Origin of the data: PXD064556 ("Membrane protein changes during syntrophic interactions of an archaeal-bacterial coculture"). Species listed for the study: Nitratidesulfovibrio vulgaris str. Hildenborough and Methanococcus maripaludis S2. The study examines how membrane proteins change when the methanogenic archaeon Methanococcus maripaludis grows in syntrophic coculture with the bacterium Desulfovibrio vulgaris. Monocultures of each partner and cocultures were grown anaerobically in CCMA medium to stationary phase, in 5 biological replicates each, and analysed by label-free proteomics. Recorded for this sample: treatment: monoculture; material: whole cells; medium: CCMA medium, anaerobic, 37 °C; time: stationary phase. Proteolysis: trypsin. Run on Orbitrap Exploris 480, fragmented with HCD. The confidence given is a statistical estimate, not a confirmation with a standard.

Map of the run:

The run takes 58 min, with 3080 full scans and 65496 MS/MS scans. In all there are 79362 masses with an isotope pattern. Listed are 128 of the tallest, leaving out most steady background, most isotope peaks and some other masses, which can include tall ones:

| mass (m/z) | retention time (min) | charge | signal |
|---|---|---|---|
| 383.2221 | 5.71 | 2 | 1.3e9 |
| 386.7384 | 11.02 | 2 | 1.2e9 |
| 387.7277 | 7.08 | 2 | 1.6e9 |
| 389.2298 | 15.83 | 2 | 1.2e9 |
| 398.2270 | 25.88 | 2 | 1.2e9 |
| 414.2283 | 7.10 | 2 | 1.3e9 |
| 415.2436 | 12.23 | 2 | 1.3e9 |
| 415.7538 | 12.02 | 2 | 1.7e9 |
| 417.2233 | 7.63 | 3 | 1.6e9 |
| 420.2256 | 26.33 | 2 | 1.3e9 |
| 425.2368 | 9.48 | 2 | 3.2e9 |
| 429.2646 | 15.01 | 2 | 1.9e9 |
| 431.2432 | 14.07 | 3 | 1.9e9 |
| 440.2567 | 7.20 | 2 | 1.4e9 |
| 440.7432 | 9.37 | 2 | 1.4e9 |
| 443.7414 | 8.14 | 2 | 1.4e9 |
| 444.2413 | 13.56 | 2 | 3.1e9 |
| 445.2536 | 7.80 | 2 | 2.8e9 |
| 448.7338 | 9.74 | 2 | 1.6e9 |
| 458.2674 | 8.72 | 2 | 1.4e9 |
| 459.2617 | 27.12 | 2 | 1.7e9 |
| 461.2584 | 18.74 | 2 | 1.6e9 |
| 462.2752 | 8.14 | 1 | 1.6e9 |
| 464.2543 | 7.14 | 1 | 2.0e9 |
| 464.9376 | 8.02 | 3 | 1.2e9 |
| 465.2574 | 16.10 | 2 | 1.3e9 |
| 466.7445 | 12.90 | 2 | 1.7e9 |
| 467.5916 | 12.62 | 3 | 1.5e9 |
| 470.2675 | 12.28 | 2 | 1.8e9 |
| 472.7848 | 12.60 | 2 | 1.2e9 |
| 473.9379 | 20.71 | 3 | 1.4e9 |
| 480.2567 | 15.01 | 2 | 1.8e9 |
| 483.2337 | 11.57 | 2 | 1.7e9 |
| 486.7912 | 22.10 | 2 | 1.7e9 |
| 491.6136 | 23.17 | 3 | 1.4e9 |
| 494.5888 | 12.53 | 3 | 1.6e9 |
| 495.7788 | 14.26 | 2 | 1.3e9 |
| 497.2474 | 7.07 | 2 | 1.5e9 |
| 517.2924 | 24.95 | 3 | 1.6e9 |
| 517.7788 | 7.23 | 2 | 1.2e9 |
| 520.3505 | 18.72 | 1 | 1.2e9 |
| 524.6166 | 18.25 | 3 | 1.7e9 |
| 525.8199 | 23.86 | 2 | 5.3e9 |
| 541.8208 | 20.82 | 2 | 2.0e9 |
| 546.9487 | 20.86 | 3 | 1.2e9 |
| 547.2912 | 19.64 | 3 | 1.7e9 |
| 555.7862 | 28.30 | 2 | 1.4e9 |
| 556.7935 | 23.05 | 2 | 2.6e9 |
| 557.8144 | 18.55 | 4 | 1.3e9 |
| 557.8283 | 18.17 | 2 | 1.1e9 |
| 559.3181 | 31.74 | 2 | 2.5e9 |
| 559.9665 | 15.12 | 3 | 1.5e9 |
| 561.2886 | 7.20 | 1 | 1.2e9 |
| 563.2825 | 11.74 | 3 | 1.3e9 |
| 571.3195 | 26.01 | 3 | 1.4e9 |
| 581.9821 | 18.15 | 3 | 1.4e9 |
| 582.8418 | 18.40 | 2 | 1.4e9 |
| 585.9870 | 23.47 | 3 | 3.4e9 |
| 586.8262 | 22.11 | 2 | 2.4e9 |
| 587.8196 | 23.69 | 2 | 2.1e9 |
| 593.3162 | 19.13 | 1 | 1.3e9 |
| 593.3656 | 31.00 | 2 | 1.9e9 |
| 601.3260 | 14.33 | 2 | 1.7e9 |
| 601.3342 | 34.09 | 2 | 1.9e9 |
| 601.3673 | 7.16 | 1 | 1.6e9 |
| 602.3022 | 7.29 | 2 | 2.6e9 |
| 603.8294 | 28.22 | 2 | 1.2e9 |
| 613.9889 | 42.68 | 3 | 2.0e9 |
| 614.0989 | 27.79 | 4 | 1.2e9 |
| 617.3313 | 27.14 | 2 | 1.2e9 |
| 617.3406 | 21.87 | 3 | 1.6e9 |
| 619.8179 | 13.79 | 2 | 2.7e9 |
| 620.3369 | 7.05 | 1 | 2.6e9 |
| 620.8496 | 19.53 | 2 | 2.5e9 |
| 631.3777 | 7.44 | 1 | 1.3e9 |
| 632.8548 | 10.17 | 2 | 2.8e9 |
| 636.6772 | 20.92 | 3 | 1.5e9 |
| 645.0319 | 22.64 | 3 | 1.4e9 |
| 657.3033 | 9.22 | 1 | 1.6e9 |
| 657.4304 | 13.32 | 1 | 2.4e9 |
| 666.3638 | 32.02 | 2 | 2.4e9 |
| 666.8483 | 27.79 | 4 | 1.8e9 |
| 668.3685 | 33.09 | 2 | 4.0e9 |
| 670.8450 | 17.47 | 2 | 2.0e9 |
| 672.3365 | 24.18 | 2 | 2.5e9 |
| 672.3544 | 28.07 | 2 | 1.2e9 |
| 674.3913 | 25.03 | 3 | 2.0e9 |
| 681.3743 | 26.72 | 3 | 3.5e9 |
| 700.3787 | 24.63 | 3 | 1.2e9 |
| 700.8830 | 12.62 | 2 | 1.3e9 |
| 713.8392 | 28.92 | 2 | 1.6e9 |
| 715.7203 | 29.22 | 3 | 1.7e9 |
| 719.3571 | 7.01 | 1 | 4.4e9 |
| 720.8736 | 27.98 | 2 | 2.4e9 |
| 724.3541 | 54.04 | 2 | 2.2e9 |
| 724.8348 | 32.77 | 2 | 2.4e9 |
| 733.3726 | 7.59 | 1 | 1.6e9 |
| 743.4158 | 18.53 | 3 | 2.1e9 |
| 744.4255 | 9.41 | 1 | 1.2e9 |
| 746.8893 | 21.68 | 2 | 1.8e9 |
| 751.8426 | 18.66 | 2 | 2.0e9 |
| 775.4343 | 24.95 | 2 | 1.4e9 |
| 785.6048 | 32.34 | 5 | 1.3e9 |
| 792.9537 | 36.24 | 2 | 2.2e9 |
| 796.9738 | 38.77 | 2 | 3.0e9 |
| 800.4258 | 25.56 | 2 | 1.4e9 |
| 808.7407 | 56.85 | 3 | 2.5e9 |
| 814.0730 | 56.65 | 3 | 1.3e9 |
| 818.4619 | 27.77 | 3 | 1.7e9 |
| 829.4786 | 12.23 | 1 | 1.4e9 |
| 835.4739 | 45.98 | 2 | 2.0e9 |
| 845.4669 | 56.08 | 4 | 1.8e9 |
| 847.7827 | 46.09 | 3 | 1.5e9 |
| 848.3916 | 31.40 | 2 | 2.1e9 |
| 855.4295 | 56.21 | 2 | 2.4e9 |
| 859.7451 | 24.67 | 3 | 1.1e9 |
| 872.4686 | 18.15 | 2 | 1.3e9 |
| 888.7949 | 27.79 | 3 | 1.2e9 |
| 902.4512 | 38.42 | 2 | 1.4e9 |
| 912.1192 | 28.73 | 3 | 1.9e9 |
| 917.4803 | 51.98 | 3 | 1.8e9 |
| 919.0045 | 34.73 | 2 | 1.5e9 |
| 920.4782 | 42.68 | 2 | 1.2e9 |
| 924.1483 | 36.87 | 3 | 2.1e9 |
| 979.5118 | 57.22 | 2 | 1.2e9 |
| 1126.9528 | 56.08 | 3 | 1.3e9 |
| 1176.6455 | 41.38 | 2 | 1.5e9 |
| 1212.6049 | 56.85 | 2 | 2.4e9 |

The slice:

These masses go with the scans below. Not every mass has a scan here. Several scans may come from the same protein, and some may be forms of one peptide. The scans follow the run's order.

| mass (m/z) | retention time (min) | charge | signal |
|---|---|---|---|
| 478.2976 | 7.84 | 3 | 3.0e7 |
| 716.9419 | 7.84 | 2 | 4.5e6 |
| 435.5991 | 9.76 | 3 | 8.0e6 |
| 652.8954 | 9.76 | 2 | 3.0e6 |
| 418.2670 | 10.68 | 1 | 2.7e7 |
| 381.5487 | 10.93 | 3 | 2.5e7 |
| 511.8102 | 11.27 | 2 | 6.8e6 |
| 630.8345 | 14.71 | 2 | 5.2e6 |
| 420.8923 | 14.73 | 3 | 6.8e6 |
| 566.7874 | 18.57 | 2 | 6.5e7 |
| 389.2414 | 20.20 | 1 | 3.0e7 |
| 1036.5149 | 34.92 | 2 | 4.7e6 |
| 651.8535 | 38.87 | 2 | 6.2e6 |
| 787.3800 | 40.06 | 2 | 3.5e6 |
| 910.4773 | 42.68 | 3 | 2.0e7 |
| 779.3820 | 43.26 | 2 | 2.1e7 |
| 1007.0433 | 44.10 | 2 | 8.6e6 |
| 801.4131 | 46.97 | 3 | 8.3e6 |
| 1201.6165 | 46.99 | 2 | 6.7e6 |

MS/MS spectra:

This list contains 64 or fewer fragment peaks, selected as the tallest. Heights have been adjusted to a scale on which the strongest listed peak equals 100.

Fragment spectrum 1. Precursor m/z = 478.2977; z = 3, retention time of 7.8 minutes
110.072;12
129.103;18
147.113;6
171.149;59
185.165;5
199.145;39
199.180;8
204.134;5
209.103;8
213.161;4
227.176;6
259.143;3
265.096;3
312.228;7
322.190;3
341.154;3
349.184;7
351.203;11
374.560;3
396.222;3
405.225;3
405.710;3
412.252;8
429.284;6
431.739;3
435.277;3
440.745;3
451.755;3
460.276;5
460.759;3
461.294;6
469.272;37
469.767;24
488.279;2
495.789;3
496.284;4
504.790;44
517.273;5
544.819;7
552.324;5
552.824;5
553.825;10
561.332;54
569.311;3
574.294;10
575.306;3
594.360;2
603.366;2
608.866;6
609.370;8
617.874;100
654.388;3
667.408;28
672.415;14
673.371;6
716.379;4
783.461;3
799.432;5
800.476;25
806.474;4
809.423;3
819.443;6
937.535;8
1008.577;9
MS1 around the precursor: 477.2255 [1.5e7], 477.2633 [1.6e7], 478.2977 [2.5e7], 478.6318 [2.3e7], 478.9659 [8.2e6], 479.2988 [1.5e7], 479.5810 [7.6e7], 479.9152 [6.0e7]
Peak identities: 147.113 [y1 +K]; 429.284 [y4 +PGK]; 672.415 [y6 +SR]; 800.476 [y7 +Q]; 937.535 [y8 +H]; 469.272 [y8²⁺]; 1008.577 [y9 +A]; 504.790 [y9²⁺]; 561.332 [y10²⁺ +L]; 374.560 [y10³⁺]; 617.874 [y11²⁺ +I]; 667.408 [y12²⁺ +V]; 199.145 [b2 +VV]; 312.228 [b3 +I]; 129.103 [y1-H2O]; 412.252 [y4-NH3]; 460.759 [y8-NH3²⁺]; 495.789 [y9-H2O²⁺]; 552.324 [y10-H2O²⁺]; 552.824 [y10-NH3²⁺]; 608.866 [y11-H2O²⁺]; 171.149 [a2]; 185.165 [int(VI-CO)]; 199.180 [int(IL-CO)]; 209.103 [int(AH)]; 213.161 [int(VI)]; 227.176 [int(IL)]; 322.190 [int(LAH)]; 110.072 [Imm-H]; 609.370 [y11-H2O²⁺+i]
Candidates:
* VVILAHQSRPGKK 99%
Protein: Phosphoglycerate kinase (pgk, P62423)

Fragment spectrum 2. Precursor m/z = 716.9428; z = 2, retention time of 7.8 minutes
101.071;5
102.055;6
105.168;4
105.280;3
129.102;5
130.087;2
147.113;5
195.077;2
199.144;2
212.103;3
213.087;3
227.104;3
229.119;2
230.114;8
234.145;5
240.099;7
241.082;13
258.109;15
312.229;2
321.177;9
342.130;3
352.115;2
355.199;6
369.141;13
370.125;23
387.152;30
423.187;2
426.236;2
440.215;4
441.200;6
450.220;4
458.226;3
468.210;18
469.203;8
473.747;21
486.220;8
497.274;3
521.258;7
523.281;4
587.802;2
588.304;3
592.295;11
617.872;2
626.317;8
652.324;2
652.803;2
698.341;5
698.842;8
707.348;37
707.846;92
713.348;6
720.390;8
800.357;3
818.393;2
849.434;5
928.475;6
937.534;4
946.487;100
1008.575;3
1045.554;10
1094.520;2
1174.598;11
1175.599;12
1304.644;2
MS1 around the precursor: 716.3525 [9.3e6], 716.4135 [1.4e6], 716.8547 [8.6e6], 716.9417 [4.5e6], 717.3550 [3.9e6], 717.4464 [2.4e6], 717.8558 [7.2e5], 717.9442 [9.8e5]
Same neutral mass as scan 1, in a different charge state and at about the same time. The peaks in common include scan 1's b2, b3, y1, y8, y9 and y11²⁺.
Peak identities: 147.113 [y1 +K]; 937.534 [y8]; 1008.575 [y9 +A]; 617.872 [y11²⁺ +IL]; 199.144 [b2 +VV]; 312.229 [b3 +I]; 129.102 [y1-H2O]; 130.087 [y1-NH3]; 101.071 [Imm-Q]
Candidates:
* VVILAHQSRPGKK 90%
Protein: Phosphoglycerate kinase (pgk, P62423)
Probable co-eluting peptide: QEEVPEKAAESSK, 2+, precursor 716.35. Ions: 234.145 [y2]; 258.109 [b2]; 321.177 [y3]; 387.152 [b3]; 450.220 [y4]; 486.220 [b4]; 521.258 [y5]; 592.295 [y6]; 720.390 [y7]; 849.434 [y8]; 946.487 [y9]; 1045.554 [y10]; 1174.598 [y11]

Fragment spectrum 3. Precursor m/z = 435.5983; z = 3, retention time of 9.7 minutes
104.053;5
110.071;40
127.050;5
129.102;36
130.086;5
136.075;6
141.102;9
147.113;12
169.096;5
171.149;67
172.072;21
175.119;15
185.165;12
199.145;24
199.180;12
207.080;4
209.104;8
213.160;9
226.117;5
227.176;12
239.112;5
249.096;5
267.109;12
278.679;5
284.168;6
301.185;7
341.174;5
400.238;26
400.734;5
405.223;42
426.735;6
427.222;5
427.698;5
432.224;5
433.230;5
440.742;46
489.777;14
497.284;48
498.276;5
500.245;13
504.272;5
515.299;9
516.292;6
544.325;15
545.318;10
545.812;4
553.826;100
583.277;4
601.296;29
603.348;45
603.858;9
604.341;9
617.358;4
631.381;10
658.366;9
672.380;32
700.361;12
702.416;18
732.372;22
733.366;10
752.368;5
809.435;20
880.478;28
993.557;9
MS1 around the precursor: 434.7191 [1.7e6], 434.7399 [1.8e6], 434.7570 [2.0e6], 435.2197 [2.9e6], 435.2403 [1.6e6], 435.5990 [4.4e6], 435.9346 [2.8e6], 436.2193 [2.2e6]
Compared with scan 2, the neutral mass is about 128.10 Da lighter. The peaks in common include scan 2's b2 and y1. Shifted by that mass, divided by the ion's charge: that scan's y8 to 809.435 (y7 here), y9 to 880.478 (y8 here), y11²⁺ to 553.826 (y10²⁺ here).
Peak identities: 147.113 [y1 +K]; 301.185 [y3 +PG]; 544.325 [y5 +SR]; 672.380 [y6 +Q]; 809.435 [y7 +H]; 405.223 [y7²⁺]; 880.478 [y8 +A]; 440.742 [y8²⁺]; 993.557 [y9 +L]; 497.284 [y9²⁺]; 553.826 [y10²⁺ +I]; 199.145 [b2 +VV]; 129.102 [y1-H2O]; 130.086 [y1-NH3]; 432.224 [y8-NH3²⁺]; 545.318 [y10-NH3²⁺]; 171.149 [a2]; 185.165 [int(VI-CO)]; 199.180 [int(IL-CO)]; 209.104 [int(AH)]; 213.160 [int(VI)]; 227.176 [int(IL)]; 110.071 [Imm-H]
Candidates:
* VVILAHQSRPGK 99%
Protein: Phosphoglycerate kinase (pgk, P62423)

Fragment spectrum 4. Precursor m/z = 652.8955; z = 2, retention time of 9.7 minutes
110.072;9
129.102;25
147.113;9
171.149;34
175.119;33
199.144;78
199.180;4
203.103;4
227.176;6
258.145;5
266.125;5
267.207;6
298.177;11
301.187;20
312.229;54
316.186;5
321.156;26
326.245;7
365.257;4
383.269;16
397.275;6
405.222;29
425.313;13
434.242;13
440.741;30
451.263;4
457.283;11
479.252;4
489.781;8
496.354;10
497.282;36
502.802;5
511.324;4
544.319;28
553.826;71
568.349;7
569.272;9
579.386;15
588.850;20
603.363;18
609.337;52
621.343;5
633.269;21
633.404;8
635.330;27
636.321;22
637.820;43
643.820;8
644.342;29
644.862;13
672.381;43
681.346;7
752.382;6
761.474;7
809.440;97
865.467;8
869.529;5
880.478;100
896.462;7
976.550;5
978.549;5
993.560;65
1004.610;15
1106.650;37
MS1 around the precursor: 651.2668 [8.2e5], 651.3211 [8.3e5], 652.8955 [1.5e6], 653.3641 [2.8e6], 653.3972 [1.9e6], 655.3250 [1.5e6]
The same neutral mass as scan 3, at another charge and at about the same time. Recurring here: that scan's y6, y7, y7²⁺, y8, y8²⁺, y9, y9²⁺ and y10²⁺.
Peak identities: 147.113 [y1 +K]; 301.187 [y3 +PG]; 457.283 [y4 +R]; 544.319 [y5 +S]; 672.381 [y6 +Q]; 809.440 [y7 +H]; 405.222 [y7²⁺]; 880.478 [y8 +A]; 440.741 [y8²⁺]; 993.560 [y9 +L]; 497.282 [y9²⁺]; 1106.650 [y10 +I]; 553.826 [y10²⁺]; 603.363 [y11²⁺ +V]; 199.144 [b2 +VV]; 312.229 [b3 +I]; 425.313 [b4 +L]; 496.354 [b5 +A]; 633.404 [b6 +H]; 761.474 [b7 +Q]; 1004.610 [b9 +SR]; 502.802 [b9²⁺]; 129.102 [y1-H2O]; 976.550 [y9-NH3]; 171.149 [a2]; 199.180 [int(IL-CO)]; 227.176 [int(IL)]; 266.125 [int(HQ)]; 326.245 [int(VIL)]; 110.072 [Imm-H]
Candidates:
* VVILAHQSRPGK 99%
Protein: Phosphoglycerate kinase (pgk, P62423)

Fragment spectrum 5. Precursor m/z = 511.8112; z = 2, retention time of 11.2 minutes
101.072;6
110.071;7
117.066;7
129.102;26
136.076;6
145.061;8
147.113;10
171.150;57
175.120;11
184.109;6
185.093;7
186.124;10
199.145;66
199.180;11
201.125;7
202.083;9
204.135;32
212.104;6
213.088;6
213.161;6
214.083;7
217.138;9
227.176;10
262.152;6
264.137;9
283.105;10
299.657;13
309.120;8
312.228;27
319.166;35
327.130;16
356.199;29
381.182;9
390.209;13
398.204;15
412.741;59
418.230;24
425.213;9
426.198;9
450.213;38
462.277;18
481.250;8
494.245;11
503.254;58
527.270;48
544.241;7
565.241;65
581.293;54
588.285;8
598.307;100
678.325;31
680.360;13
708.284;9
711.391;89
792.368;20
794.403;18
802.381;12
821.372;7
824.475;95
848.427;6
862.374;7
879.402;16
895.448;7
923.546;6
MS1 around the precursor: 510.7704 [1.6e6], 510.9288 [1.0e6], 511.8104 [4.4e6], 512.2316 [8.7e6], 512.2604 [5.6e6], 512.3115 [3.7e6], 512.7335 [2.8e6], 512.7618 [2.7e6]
Relative to scan 3, this peptide measures about 282.17 Da lighter. The peaks in common include scan 3's b2. Shifted by that mass, divided by the ion's charge: that scan's y5 to 262.152 (y2 here), y6 to 390.209 (y3 here), y7 to 527.270 (y4 here), y7²⁺ to 264.137 (y4²⁺ here), y8 to 598.307 (y5 here).
Peak identities: 175.120 [y1 +R]; 262.152 [y2 +S]; 390.209 [y3 +Q]; 527.270 [y4 +H]; 264.137 [y4²⁺]; 598.307 [y5 +A]; 299.657 [y5²⁺]; 711.391 [y6 +L]; 356.199 [y6²⁺]; 824.475 [y7 +I]; 412.741 [y7²⁺]; 923.546 [y8 +V]; 462.277 [y8²⁺]; 199.145 [b2 +VV]; 312.228 [b3 +I]; 171.150 [a2]; 199.180 [int(IL-CO)]; 213.161 [int(VI)]; 227.176 [int(IL)]; 101.072 [Imm-Q]; 110.071 [Imm-H]
Candidates:
* VVILAHQSR 99%
Protein: Phosphoglycerate kinase (pgk, P62423)

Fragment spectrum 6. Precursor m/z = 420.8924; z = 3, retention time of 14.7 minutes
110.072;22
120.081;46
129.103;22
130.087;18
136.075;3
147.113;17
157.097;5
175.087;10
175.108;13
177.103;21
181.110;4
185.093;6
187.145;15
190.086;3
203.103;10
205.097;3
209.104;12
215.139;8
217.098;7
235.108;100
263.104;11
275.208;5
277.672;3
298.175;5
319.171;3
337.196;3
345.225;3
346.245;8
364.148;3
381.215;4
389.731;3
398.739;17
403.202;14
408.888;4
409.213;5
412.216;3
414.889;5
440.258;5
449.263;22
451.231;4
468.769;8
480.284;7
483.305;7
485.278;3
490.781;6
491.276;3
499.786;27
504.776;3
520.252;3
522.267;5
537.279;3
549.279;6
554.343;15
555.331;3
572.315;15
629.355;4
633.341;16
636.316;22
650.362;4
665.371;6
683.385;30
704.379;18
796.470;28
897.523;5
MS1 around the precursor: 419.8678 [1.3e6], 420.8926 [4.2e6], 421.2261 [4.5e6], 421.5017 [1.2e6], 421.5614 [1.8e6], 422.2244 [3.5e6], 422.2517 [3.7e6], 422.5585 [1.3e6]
Peak identities: 147.113 [y1 +K]; 275.208 [y2 +K]; 346.245 [y3 +A]; 483.305 [y4 +H]; 554.343 [y5 +A]; 277.672 [y5²⁺]; 683.385 [y6 +E]; 796.470 [y7 +L]; 398.739 [y7²⁺]; 897.523 [y8 +T]; 449.263 [y8²⁺]; 499.786 [y9²⁺ +T]; 263.104 [b2 +DF]; 364.148 [b3 +T]; 129.103 [y1-H2O]; 130.087 [y1-NH3]; 665.371 [y6-H2O]; 389.731 [y7-H2O²⁺]; 440.258 [y8-H2O²⁺]; 490.781 [y9-H2O²⁺]; 491.276 [y9-NH3²⁺]; 235.108 [a2]; 414.889 [parent-H2O³⁺]; 175.108 [int(TT-CO)]; 181.110 [int(AH-CO)]; 185.093 [int(TT-H2O)]; 187.145 [int(TL-CO)]; 203.103 [int(TT)]; 209.104 [int(AH)]; 215.139 [int(TL)]; 337.196 [int(HAK)]; 451.231 [int(LEAH)]; 110.072 [Imm-H]; 120.081 [Imm-F]
Candidates:
* DFTTLEAHAKK 99%
Protein: Phosphoglycerate kinase (pgk, P62423)

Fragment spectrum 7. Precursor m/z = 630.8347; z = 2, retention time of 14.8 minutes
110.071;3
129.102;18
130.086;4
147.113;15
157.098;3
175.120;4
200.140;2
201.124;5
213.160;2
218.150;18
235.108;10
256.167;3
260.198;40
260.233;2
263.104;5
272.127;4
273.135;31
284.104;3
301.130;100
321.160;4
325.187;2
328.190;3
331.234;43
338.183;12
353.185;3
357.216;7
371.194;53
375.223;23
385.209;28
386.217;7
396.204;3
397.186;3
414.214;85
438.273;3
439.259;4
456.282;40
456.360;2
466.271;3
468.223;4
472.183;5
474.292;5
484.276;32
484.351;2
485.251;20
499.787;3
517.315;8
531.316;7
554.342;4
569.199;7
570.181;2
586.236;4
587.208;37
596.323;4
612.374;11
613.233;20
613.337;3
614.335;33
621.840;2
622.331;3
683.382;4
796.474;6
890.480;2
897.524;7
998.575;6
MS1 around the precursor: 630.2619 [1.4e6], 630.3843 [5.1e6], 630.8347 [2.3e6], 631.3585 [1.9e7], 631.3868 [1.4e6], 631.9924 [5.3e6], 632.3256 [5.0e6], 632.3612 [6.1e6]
The same neutral mass as scan 6, at another charge and at about the same time. The peaks in common include scan 6's b2, y1, y5, y6, y7, y8 and y9²⁺.
Peak identities: 147.113 [y1 +K]; 554.342 [y5]; 683.382 [y6 +E]; 796.474 [y7 +L]; 897.524 [y8 +T]; 998.575 [y9 +T]; 499.787 [y9²⁺]; 263.104 [b2 +DF]; 129.102 [y1-H2O]; 130.086 [y1-NH3]; 466.271 [y4-NH3]; 235.108 [a2]; 622.331 [parent-NH3²⁺]; 110.071 [Imm-H]
Candidates:
* DFTTLEAHAKK 85%
Protein: Phosphoglycerate kinase (pgk, P62423)

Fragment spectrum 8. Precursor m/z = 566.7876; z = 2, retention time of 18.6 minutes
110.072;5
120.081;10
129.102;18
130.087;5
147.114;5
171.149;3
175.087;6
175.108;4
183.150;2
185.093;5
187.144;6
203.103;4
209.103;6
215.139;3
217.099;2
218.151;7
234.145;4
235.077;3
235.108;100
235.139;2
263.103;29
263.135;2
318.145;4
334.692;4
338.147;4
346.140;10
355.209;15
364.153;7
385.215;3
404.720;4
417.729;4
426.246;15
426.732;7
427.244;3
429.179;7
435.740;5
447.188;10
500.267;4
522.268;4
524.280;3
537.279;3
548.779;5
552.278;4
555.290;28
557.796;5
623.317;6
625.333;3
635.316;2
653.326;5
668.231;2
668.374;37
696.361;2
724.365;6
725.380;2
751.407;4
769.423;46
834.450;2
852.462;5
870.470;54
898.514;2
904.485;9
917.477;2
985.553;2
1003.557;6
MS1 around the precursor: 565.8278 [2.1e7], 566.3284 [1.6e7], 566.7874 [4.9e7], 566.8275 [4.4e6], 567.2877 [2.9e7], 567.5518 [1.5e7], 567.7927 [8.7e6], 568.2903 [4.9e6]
Against scan 7, this peptide measures about 128.09 Da lighter. Recurring here: that scan's b2 and y1. Moved by the same mass: scan 7's y5 to 426.246 (y4 here), y6 to 555.290 (y5 here), y7 to 668.374 (y6 here), y8 to 769.423 (y7 here), y9 to 870.470 (y8 here).
Peak identities: 147.114 [y1 +K]; 218.151 [y2 +A]; 355.209 [y3 +H]; 426.246 [y4 +A]; 555.290 [y5 +E]; 668.374 [y6 +L]; 334.692 [y6²⁺]; 769.423 [y7 +T]; 385.215 [y7²⁺]; 870.470 [y8 +T]; 435.740 [y8²⁺]; 263.103 [b2 +DF]; 364.153 [b3 +T]; 129.102 [y1-H2O]; 130.087 [y1-NH3]; 537.279 [y5-H2O]; 751.407 [y7-H2O]; 852.462 [y8-H2O]; 426.732 [y8-H2O²⁺]; 500.267 [y9-H2O²⁺]; 346.140 [b3-H2O]; 447.188 [b4-H2O]; 235.108 [a2]; 175.108 [int(TT-CO)]; 185.093 [int(TT-H2O)]; 187.144 [int(TL-CO)]; 203.103 [int(TT)]; 209.103 [int(AH)]; 215.139 [int(TL)]; 338.147 [int(EAH)]; 110.072 [Imm-H]; 120.081 [Imm-F]
Candidates:
* DFTTLEAHAK 99%
Protein: Phosphoglycerate kinase (pgk, P62423)

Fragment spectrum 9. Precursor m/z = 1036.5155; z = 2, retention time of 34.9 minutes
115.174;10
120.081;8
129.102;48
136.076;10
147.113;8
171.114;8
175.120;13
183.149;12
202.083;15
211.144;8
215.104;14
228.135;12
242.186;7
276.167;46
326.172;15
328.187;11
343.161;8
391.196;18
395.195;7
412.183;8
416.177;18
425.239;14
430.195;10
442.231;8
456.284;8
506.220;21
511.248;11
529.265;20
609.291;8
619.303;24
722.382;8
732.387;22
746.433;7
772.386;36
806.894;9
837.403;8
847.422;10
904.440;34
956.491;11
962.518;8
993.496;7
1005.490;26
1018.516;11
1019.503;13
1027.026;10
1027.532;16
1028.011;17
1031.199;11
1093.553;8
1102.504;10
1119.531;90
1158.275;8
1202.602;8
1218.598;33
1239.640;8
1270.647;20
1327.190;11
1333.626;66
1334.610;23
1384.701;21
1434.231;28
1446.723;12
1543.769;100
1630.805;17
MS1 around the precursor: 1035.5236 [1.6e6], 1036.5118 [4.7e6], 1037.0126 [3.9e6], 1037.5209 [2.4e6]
Peak identities: 175.120 [y1 +R]; 276.167 [y2 +T]; 391.196 [y3 +D]; 506.220 [y4 +D]; 619.303 [y5 +L]; 732.387 [y6 +I]; 847.422 [y7 +D]; 904.440 [y8 +G]; 1005.490 [y9 +T]; 1119.531 [y10 +N]; 1218.598 [y11 +V]; 1333.626 [y12 +D]; 1446.723 [y13 +I]; 1543.769 [y14 +P]; 772.386 [y14²⁺]; 1630.805 [y15 +S]; 215.104 [b2 +VD]; 328.187 [b3 +I]; 442.231 [b4 +N]; 529.265 [b5 +S]; 1102.504 [y10-NH3]; 806.894 [y15-H2O²⁺]; 511.248 [b5-H2O]; 609.291 [b6-NH3]; 722.382 [b7-NH3]; 837.403 [b8-NH3]; 1028.011 [parent-NH3²⁺]; 183.149 [int(PI-CO)]; 202.083 [int(NS)]; 211.144 [int(PI)]; 228.135 [int(IN)]; 326.172 [int(PID)]; 343.161 [int(DIN)]; 425.239 [int(PIDV)]; 430.195 [int(DINS)]
Candidates:
* VDINSPIDVNTGDILDDTR 99%
Protein: Phosphoglycerate kinase (pgk, P62423)
Probable co-eluting peptide: KIVDLTVLRPESLQYMEMTDKMAIQR, 3+, precursor 1036.89. Ions: 242.186 [b2]; 456.284 [b4]; 746.433 [y6]; 962.518 [y8]; 1093.553 [y9]

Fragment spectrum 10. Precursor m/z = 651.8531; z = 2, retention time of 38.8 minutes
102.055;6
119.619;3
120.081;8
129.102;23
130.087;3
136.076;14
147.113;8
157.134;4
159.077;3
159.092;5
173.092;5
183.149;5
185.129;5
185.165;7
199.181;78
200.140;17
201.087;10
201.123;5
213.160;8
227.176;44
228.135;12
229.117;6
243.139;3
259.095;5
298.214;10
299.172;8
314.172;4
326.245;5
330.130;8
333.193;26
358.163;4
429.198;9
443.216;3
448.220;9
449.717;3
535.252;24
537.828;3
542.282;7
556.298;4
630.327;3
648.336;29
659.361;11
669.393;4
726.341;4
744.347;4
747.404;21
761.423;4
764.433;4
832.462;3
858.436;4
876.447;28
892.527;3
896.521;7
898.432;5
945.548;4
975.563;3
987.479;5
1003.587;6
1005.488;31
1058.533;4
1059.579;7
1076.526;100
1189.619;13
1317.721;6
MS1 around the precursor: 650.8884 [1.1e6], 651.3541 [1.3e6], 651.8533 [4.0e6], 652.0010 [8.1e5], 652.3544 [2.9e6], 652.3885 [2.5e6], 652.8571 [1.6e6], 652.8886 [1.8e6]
Peak identities: 147.113 [y1 +K]; 333.193 [y2 +W]; 448.220 [y3 +D]; 535.252 [y4 +S]; 648.336 [y5 +L]; 747.404 [y6 +V]; 876.447 [y7 +E]; 1005.488 [y8 +E]; 1076.526 [y9 +A]; 1189.619 [y10 +L]; 227.176 [b2 +LL]; 298.214 [b3 +A]; 556.298 [b5 +EE]; 129.102 [y1-H2O]; 130.087 [y1-NH3]; 630.327 [y5-H2O]; 858.436 [y7-H2O]; 987.479 [y8-H2O]; 199.181 [a2]; 157.134 [int(LA-CO)]; 173.092 [int(AE-CO)]; 185.129 [int(LA)]; 185.165 [int(VL-CO)]; 201.087 [int(AE)]; 201.123 [int(LS)]; 213.160 [int(VL)]; 229.117 [int(EV)]; 259.095 [int(EE)]; 314.172 [int(LAE)]; 330.130 [int(AEE)]; 358.163 [int(EEV)]; 429.198 [int(AEEV)]; 443.216 [int(LAEE)]; 102.055 [Imm-E]; 159.092 [Imm-W]
Candidates:
* LLAEEVLSDWK 99%
Protein: Phosphoglycerate kinase (pgk, P62423)

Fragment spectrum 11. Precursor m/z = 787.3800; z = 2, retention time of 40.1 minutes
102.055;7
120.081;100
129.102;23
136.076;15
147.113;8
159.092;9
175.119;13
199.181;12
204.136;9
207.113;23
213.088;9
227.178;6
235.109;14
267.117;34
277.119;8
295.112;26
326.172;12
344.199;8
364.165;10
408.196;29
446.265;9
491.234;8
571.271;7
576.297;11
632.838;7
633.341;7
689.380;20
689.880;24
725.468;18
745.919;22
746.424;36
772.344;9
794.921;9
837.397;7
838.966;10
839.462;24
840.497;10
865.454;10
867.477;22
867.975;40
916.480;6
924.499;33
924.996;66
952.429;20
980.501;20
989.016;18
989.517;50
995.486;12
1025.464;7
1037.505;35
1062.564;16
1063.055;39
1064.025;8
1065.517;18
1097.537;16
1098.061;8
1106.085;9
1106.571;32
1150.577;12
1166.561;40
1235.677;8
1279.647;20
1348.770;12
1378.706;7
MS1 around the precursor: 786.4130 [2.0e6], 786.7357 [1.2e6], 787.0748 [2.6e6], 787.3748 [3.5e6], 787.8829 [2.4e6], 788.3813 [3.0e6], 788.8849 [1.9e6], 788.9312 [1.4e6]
Peak identities: 147.113 [y1 +K]; 204.136 [y2 +G]; 446.265 [y4 +LE]; 837.397 [y7 +DFE]; 952.429 [y8 +D]; 1065.517 [y9 +L]; 1166.561 [y10 +T]; 1279.647 [y11 +L]; 295.112 [b2 +M[Oxidation]F]; 408.196 [b3 +L]; 129.102 [y1-H2O]; 344.199 [b3-CH4SO]; 491.234 [b4-H2O]; 267.117 [a2]; 102.055 [Imm-E]; 120.081 [Imm-F]
Candidates:
* M[Oxidation]FLTLDDFELEGK 99%
Protein: Phosphoglycerate kinase (pgk, P62423)

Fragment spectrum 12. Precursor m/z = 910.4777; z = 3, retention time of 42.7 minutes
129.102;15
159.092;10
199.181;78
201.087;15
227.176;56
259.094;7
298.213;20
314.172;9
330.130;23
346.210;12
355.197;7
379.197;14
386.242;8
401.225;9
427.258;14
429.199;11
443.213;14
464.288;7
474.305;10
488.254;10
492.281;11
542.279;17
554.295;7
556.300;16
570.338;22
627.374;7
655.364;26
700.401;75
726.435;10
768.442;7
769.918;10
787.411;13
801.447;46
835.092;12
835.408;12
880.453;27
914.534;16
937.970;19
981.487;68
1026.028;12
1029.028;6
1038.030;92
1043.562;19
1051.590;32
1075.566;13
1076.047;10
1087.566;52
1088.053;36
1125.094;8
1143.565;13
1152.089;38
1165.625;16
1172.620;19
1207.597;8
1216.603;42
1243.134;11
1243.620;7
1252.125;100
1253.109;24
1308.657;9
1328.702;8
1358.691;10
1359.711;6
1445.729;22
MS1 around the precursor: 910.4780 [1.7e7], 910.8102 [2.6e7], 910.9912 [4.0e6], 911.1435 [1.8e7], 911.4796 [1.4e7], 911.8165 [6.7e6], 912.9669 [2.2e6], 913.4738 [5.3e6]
Against scan 10, this peptide measures about 1426.72 Da heavier. The peaks in common include scan 10's b2, b3 and b5.
Peak identities: 346.210 [y3 +QAK]; 474.305 [y4 +K]; 700.401 [y6 +PE]; 801.447 [y7 +T]; 401.225 [y7²⁺]; 914.534 [y8 +I]; 1043.562 [y9 +E]; 1172.620 [y10 +E]; 1358.691 [y11 +W]; 1445.729 [y12 +S]; 787.411 [y13²⁺ +K]; 880.453 [y14²⁺ +W]; 937.970 [y15²⁺ +D]; 981.487 [y16²⁺ +S]; 1038.030 [y17²⁺ +L]; 1087.566 [y18²⁺ +V]; 1152.089 [y19²⁺ +E]; 1216.603 [y20²⁺ +E]; 1252.125 [y21²⁺ +A]; 1308.657 [y22²⁺ +L]; 227.176 [b2 +LL]; 298.213 [b3 +A]; 427.258 [b4 +E]; 556.300 [b5 +E]; 655.364 [b6 +V]; 768.442 [b7 +L]; 129.102 [y1-H2O]; 1029.028 [y17-H2O²⁺]; 1143.565 [y19-NH3²⁺]; 1207.597 [y20-H2O²⁺]; 1243.134 [y21-H2O²⁺]; 1243.620 [y21-NH3²⁺]; 835.408 [b14-NH3²⁺]; 199.181 [a2]; 627.374 [a6]; 201.087 [int(AE)]; 259.094 [int(EE)]; 314.172 [int(LAE)]; 330.130 [int(AEE)]; 355.197 [int(PEK)]; 429.199 [int(AEEV)]; 443.213 [int(LAEE)]; 554.295 [int(PEKQA)]; 159.092 [Imm-W]
Candidates:
* LLAEEVLSDWKSWEEITPEKQAK 99%
Protein: Phosphoglycerate kinase (pgk, P62423)

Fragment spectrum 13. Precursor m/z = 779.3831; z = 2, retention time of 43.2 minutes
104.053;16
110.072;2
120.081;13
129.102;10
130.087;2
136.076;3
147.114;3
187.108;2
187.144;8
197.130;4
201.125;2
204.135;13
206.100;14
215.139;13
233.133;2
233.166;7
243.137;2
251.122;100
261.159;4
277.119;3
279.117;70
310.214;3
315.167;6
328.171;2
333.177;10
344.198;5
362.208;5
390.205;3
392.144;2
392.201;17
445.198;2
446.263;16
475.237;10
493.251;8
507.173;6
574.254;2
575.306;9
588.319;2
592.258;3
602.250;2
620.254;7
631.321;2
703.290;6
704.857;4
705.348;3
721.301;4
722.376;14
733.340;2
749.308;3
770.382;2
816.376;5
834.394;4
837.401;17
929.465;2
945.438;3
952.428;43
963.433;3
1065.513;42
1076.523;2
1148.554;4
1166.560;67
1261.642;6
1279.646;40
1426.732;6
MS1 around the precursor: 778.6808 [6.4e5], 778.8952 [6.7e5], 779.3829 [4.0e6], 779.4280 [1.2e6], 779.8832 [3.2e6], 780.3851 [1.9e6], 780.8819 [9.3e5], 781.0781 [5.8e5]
Compared with scan 11, this peptide measures about 15.99 Da lighter. The peaks in common include that scan's y1, y2, y4, y7, y8, y9, y10 and y11. Shifted by that mass: that scan's b2 to 279.117, b3 to 392.201.
Peak identities: 147.114 [y1 +K]; 204.135 [y2 +G]; 333.177 [y3 +E]; 446.263 [y4 +L]; 575.306 [y5 +E]; 722.376 [y6 +F]; 837.401 [y7 +D]; 952.428 [y8 +D]; 1065.513 [y9 +L]; 1166.560 [y10 +T]; 1279.646 [y11 +L]; 279.117 [b2 +MF]; 392.201 [b3 +L]; 493.251 [b4 +T]; 129.102 [y1-H2O]; 130.087 [y1-NH3]; 187.108 [y2-NH3]; 315.167 [y3-H2O]; 705.348 [y6-NH3]; 1148.554 [y10-H2O]; 1261.642 [y11-H2O]; 631.321 [y11-H2O²⁺]; 704.857 [y12-H2O²⁺]; 475.237 [b4-H2O]; 588.319 [b5-H2O]; 251.122 [a2]; 770.382 [parent-H2O²⁺]; 187.144 [int(LT-CO)]; 197.130 [int(LT-H2O)]; 215.139 [int(LT)]; 233.166 [int(FL-CO)]; 243.137 [int(EL)]; 261.159 [int(FL)]; 277.119 [int(FE)]; 344.198 [int(FLT-H2O)]; 362.208 [int(FLT)]; 390.205 [int(FEL)]; 392.144 [int(DFE)]; 507.173 [int(DDFE)]; 104.053 [Imm-M]; 120.081 [Imm-F]
Candidates:
* MFLTLDDFELEGK 99%
Protein: Phosphoglycerate kinase (pgk, P62423)

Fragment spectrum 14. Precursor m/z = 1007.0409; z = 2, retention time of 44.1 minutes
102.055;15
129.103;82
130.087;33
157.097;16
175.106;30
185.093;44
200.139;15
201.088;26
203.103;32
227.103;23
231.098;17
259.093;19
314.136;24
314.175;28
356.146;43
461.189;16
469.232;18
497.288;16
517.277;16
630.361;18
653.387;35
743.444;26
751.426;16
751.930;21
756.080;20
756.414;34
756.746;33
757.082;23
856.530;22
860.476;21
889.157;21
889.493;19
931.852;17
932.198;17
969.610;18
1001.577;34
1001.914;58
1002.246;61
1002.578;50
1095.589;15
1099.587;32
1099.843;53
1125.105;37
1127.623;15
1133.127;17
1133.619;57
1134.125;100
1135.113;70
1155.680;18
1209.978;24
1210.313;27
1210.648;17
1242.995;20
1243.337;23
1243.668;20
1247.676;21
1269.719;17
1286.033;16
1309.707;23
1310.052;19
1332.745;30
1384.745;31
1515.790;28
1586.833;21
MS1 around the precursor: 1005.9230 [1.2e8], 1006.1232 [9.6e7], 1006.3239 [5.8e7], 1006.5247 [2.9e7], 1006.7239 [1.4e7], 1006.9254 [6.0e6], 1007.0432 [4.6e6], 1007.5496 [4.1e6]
Peak identities: 517.277 [y4]; 630.361 [y5 +L]; 743.444 [y6 +L]; 856.530 [y7 +I]; 969.610 [y8 +I]; 1155.680 [y10 +GE]; 1269.719 [y11 +N]; 1384.745 [y12 +D]; 1515.790 [y13 +M]; 1586.833 [y14 +A]; 201.088 [b2 +EA]; 314.175 [b3 +I]; 102.055 [a1]
Candidates:
* EAILAMDNGEIILLENVR 98%
Protein: Phosphoglycerate kinase (pgk, P62423)

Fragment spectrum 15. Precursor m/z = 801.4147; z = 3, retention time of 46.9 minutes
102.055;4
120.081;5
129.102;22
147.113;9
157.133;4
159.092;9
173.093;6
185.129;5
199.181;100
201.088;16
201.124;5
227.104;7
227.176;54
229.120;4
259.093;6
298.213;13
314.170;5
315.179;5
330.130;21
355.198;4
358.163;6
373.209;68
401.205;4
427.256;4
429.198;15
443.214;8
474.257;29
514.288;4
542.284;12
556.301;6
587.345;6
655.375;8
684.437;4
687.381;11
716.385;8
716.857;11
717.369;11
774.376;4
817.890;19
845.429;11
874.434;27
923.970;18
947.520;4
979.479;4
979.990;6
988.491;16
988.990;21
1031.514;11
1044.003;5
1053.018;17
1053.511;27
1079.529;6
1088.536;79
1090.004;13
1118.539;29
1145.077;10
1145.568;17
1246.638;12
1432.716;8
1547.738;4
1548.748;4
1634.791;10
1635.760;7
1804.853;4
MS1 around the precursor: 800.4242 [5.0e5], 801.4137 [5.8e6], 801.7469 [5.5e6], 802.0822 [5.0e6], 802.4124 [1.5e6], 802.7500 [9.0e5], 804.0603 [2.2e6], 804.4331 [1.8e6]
Against scan 12, this peptide measures about 327.19 Da lighter. The peaks in common include that scan's b2, b3, b4, b5 and b6. Shifted by that mass: scan 12's y4 to 147.113 (y1 here), y6 to 373.209 (y3 here), y7 to 474.257 (y4 here), y8 to 587.345 (y5 here), y9 to 716.385 (y6 here).
Peak identities: 147.113 [y1 +K]; 373.209 [y3 +PE]; 474.257 [y4 +T]; 587.345 [y5 +I]; 716.385 [y6 +E]; 845.429 [y7 +E]; 1031.514 [y8 +W]; 1118.539 [y9 +S]; 1246.638 [y10 +K]; 1432.716 [y11 +W]; 716.857 [y11²⁺]; 1547.738 [y12 +D]; 774.376 [y12²⁺]; 1634.791 [y13 +S]; 817.890 [y13²⁺]; 874.434 [y14²⁺ +L]; 923.970 [y15²⁺ +V]; 988.491 [y16²⁺ +E]; 1053.018 [y17²⁺ +E]; 1088.536 [y18²⁺ +A]; 1145.077 [y19²⁺ +L]; 227.176 [b2 +LL]; 298.213 [b3 +A]; 427.256 [b4 +E]; 556.301 [b5 +E]; 655.375 [b6 +V]; 129.102 [y1-H2O]; 355.198 [y3-H2O]; 229.120 [y4-NH3²⁺]; 979.479 [y16-H2O²⁺]; 1044.003 [y17-H2O²⁺]; 1079.529 [y18-H2O²⁺]; 199.181 [a2]; 157.133 [int(LA-CO)]; 173.093 [int(AE-CO)]; 185.129 [int(LA)]; 201.088 [int(AE)]; 201.124 [int(LS)]; 227.104 [int(PE)]; 259.093 [int(EE)]; 314.170 [int(LAE)]; 330.130 [int(AEE)]; 358.163 [int(EEV)]; 429.198 [int(AEEV)]; 443.214 [int(LAEE)]; 102.055 [Imm-E]; 159.092 [Imm-W]; 988.990 [y16²⁺+i]; 1053.511 [y17²⁺+i]; 1548.748 [y12+i]
Candidates:
* LLAEEVLSDWKSWEEITPEK 99%
Protein: Phosphoglycerate kinase (pgk, P62423)

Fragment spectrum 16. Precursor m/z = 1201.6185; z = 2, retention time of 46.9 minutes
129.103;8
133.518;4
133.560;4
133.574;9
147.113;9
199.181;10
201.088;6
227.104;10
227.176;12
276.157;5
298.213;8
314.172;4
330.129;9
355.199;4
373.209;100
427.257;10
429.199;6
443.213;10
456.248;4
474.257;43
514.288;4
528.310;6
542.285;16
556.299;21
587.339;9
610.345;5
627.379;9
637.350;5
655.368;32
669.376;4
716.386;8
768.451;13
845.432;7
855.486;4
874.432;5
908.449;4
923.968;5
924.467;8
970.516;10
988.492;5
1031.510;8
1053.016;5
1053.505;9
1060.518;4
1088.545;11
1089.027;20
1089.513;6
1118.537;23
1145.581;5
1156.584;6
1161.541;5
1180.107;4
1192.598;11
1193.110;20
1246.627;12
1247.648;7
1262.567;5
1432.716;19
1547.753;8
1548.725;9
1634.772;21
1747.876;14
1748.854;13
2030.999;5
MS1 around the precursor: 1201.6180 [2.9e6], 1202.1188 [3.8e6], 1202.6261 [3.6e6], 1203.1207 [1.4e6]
Same neutral mass as scan 15, in a different charge state and at about the same time. Recurring here: that scan's y10, y11, y12, y13, y14²⁺, y15²⁺, y16²⁺ and y17²⁺.
Peak identities: 147.113 [y1 +K]; 276.157 [y2 +E]; 373.209 [y3 +P]; 474.257 [y4 +T]; 587.339 [y5 +I]; 716.386 [y6 +E]; 845.432 [y7 +E]; 1031.510 [y8 +W]; 1118.537 [y9 +S]; 1246.627 [y10 +K]; 1432.716 [y11 +W]; 1547.753 [y12 +D]; 1634.772 [y13 +S]; 1747.876 [y14 +L]; 874.432 [y14²⁺]; 923.968 [y15²⁺ +V]; 988.492 [y16²⁺ +E]; 1053.016 [y17²⁺ +E]; 227.176 [b2 +LL]; 298.213 [b3 +A]; 427.257 [b4 +E]; 556.299 [b5 +E]; 655.368 [b6 +V]; 768.451 [b7 +L]; 855.486 [b8 +S]; 970.516 [b9 +D]; 1156.584 [b10 +W]; 908.449 [b15²⁺]; 129.103 [y1-H2O]; 355.199 [y3-H2O]; 456.248 [y4-H2O]; 637.350 [b6-H2O]; 199.181 [a2]; 1192.598 [parent-H2O²⁺]; 1193.110 [parent-NH3²⁺]; 201.088 [int(AE)]; 227.104 [int(PE)]; 314.172 [int(LAE)]; 330.129 [int(AEE)]; 429.199 [int(AEEV)]; 443.213 [int(LAEE)]; 924.467 [y15²⁺+i]
Candidates:
* LLAEEVLSDWKSWEEITPEK 99%
Protein: Phosphoglycerate kinase (pgk, P62423)

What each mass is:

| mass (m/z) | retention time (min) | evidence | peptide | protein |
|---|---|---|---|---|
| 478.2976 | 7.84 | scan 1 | VVILAHQSRPGKK | pgk |
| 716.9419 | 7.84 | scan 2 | VVILAHQSRPGKK | pgk |
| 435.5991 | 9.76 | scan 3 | VVILAHQSRPGK | pgk |
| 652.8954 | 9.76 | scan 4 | VVILAHQSRPGK | pgk |
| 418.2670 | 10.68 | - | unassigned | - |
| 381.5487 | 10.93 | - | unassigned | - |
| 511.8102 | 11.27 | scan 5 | VVILAHQSR | pgk |
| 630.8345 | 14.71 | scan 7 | DFTTLEAHAKK | pgk |
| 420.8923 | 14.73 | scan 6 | DFTTLEAHAKK | pgk |
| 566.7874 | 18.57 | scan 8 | DFTTLEAHAK | pgk |
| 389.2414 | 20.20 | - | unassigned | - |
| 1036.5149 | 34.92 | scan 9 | VDINSPIDVNTGDILDDTR | pgk |
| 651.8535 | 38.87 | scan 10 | LLAEEVLSDWK | pgk |
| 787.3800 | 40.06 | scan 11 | M[Oxidation]FLTLDDFELEGK | pgk |
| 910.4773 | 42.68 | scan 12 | LLAEEVLSDWKSWEEITPEKQAK | pgk |
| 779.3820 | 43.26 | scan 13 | MFLTLDDFELEGK | pgk |
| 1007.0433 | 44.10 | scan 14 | EAILAMDNGEIILLENVR | pgk |
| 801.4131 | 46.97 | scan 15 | LLAEEVLSDWKSWEEITPEK | pgk |
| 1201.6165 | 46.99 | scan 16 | LLAEEVLSDWKSWEEITPEK | pgk |

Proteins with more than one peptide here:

- Scans 1, 2, 3, 4, 5, 6, 7, 8, 9, 10, 11, 12, 13, 14, 15 and 16: 11 peptides of Phosphoglycerate kinase (pgk, P62423). These scans cover residues 1-13, 19-37, 55-78 and 100-140 of its 414 residues.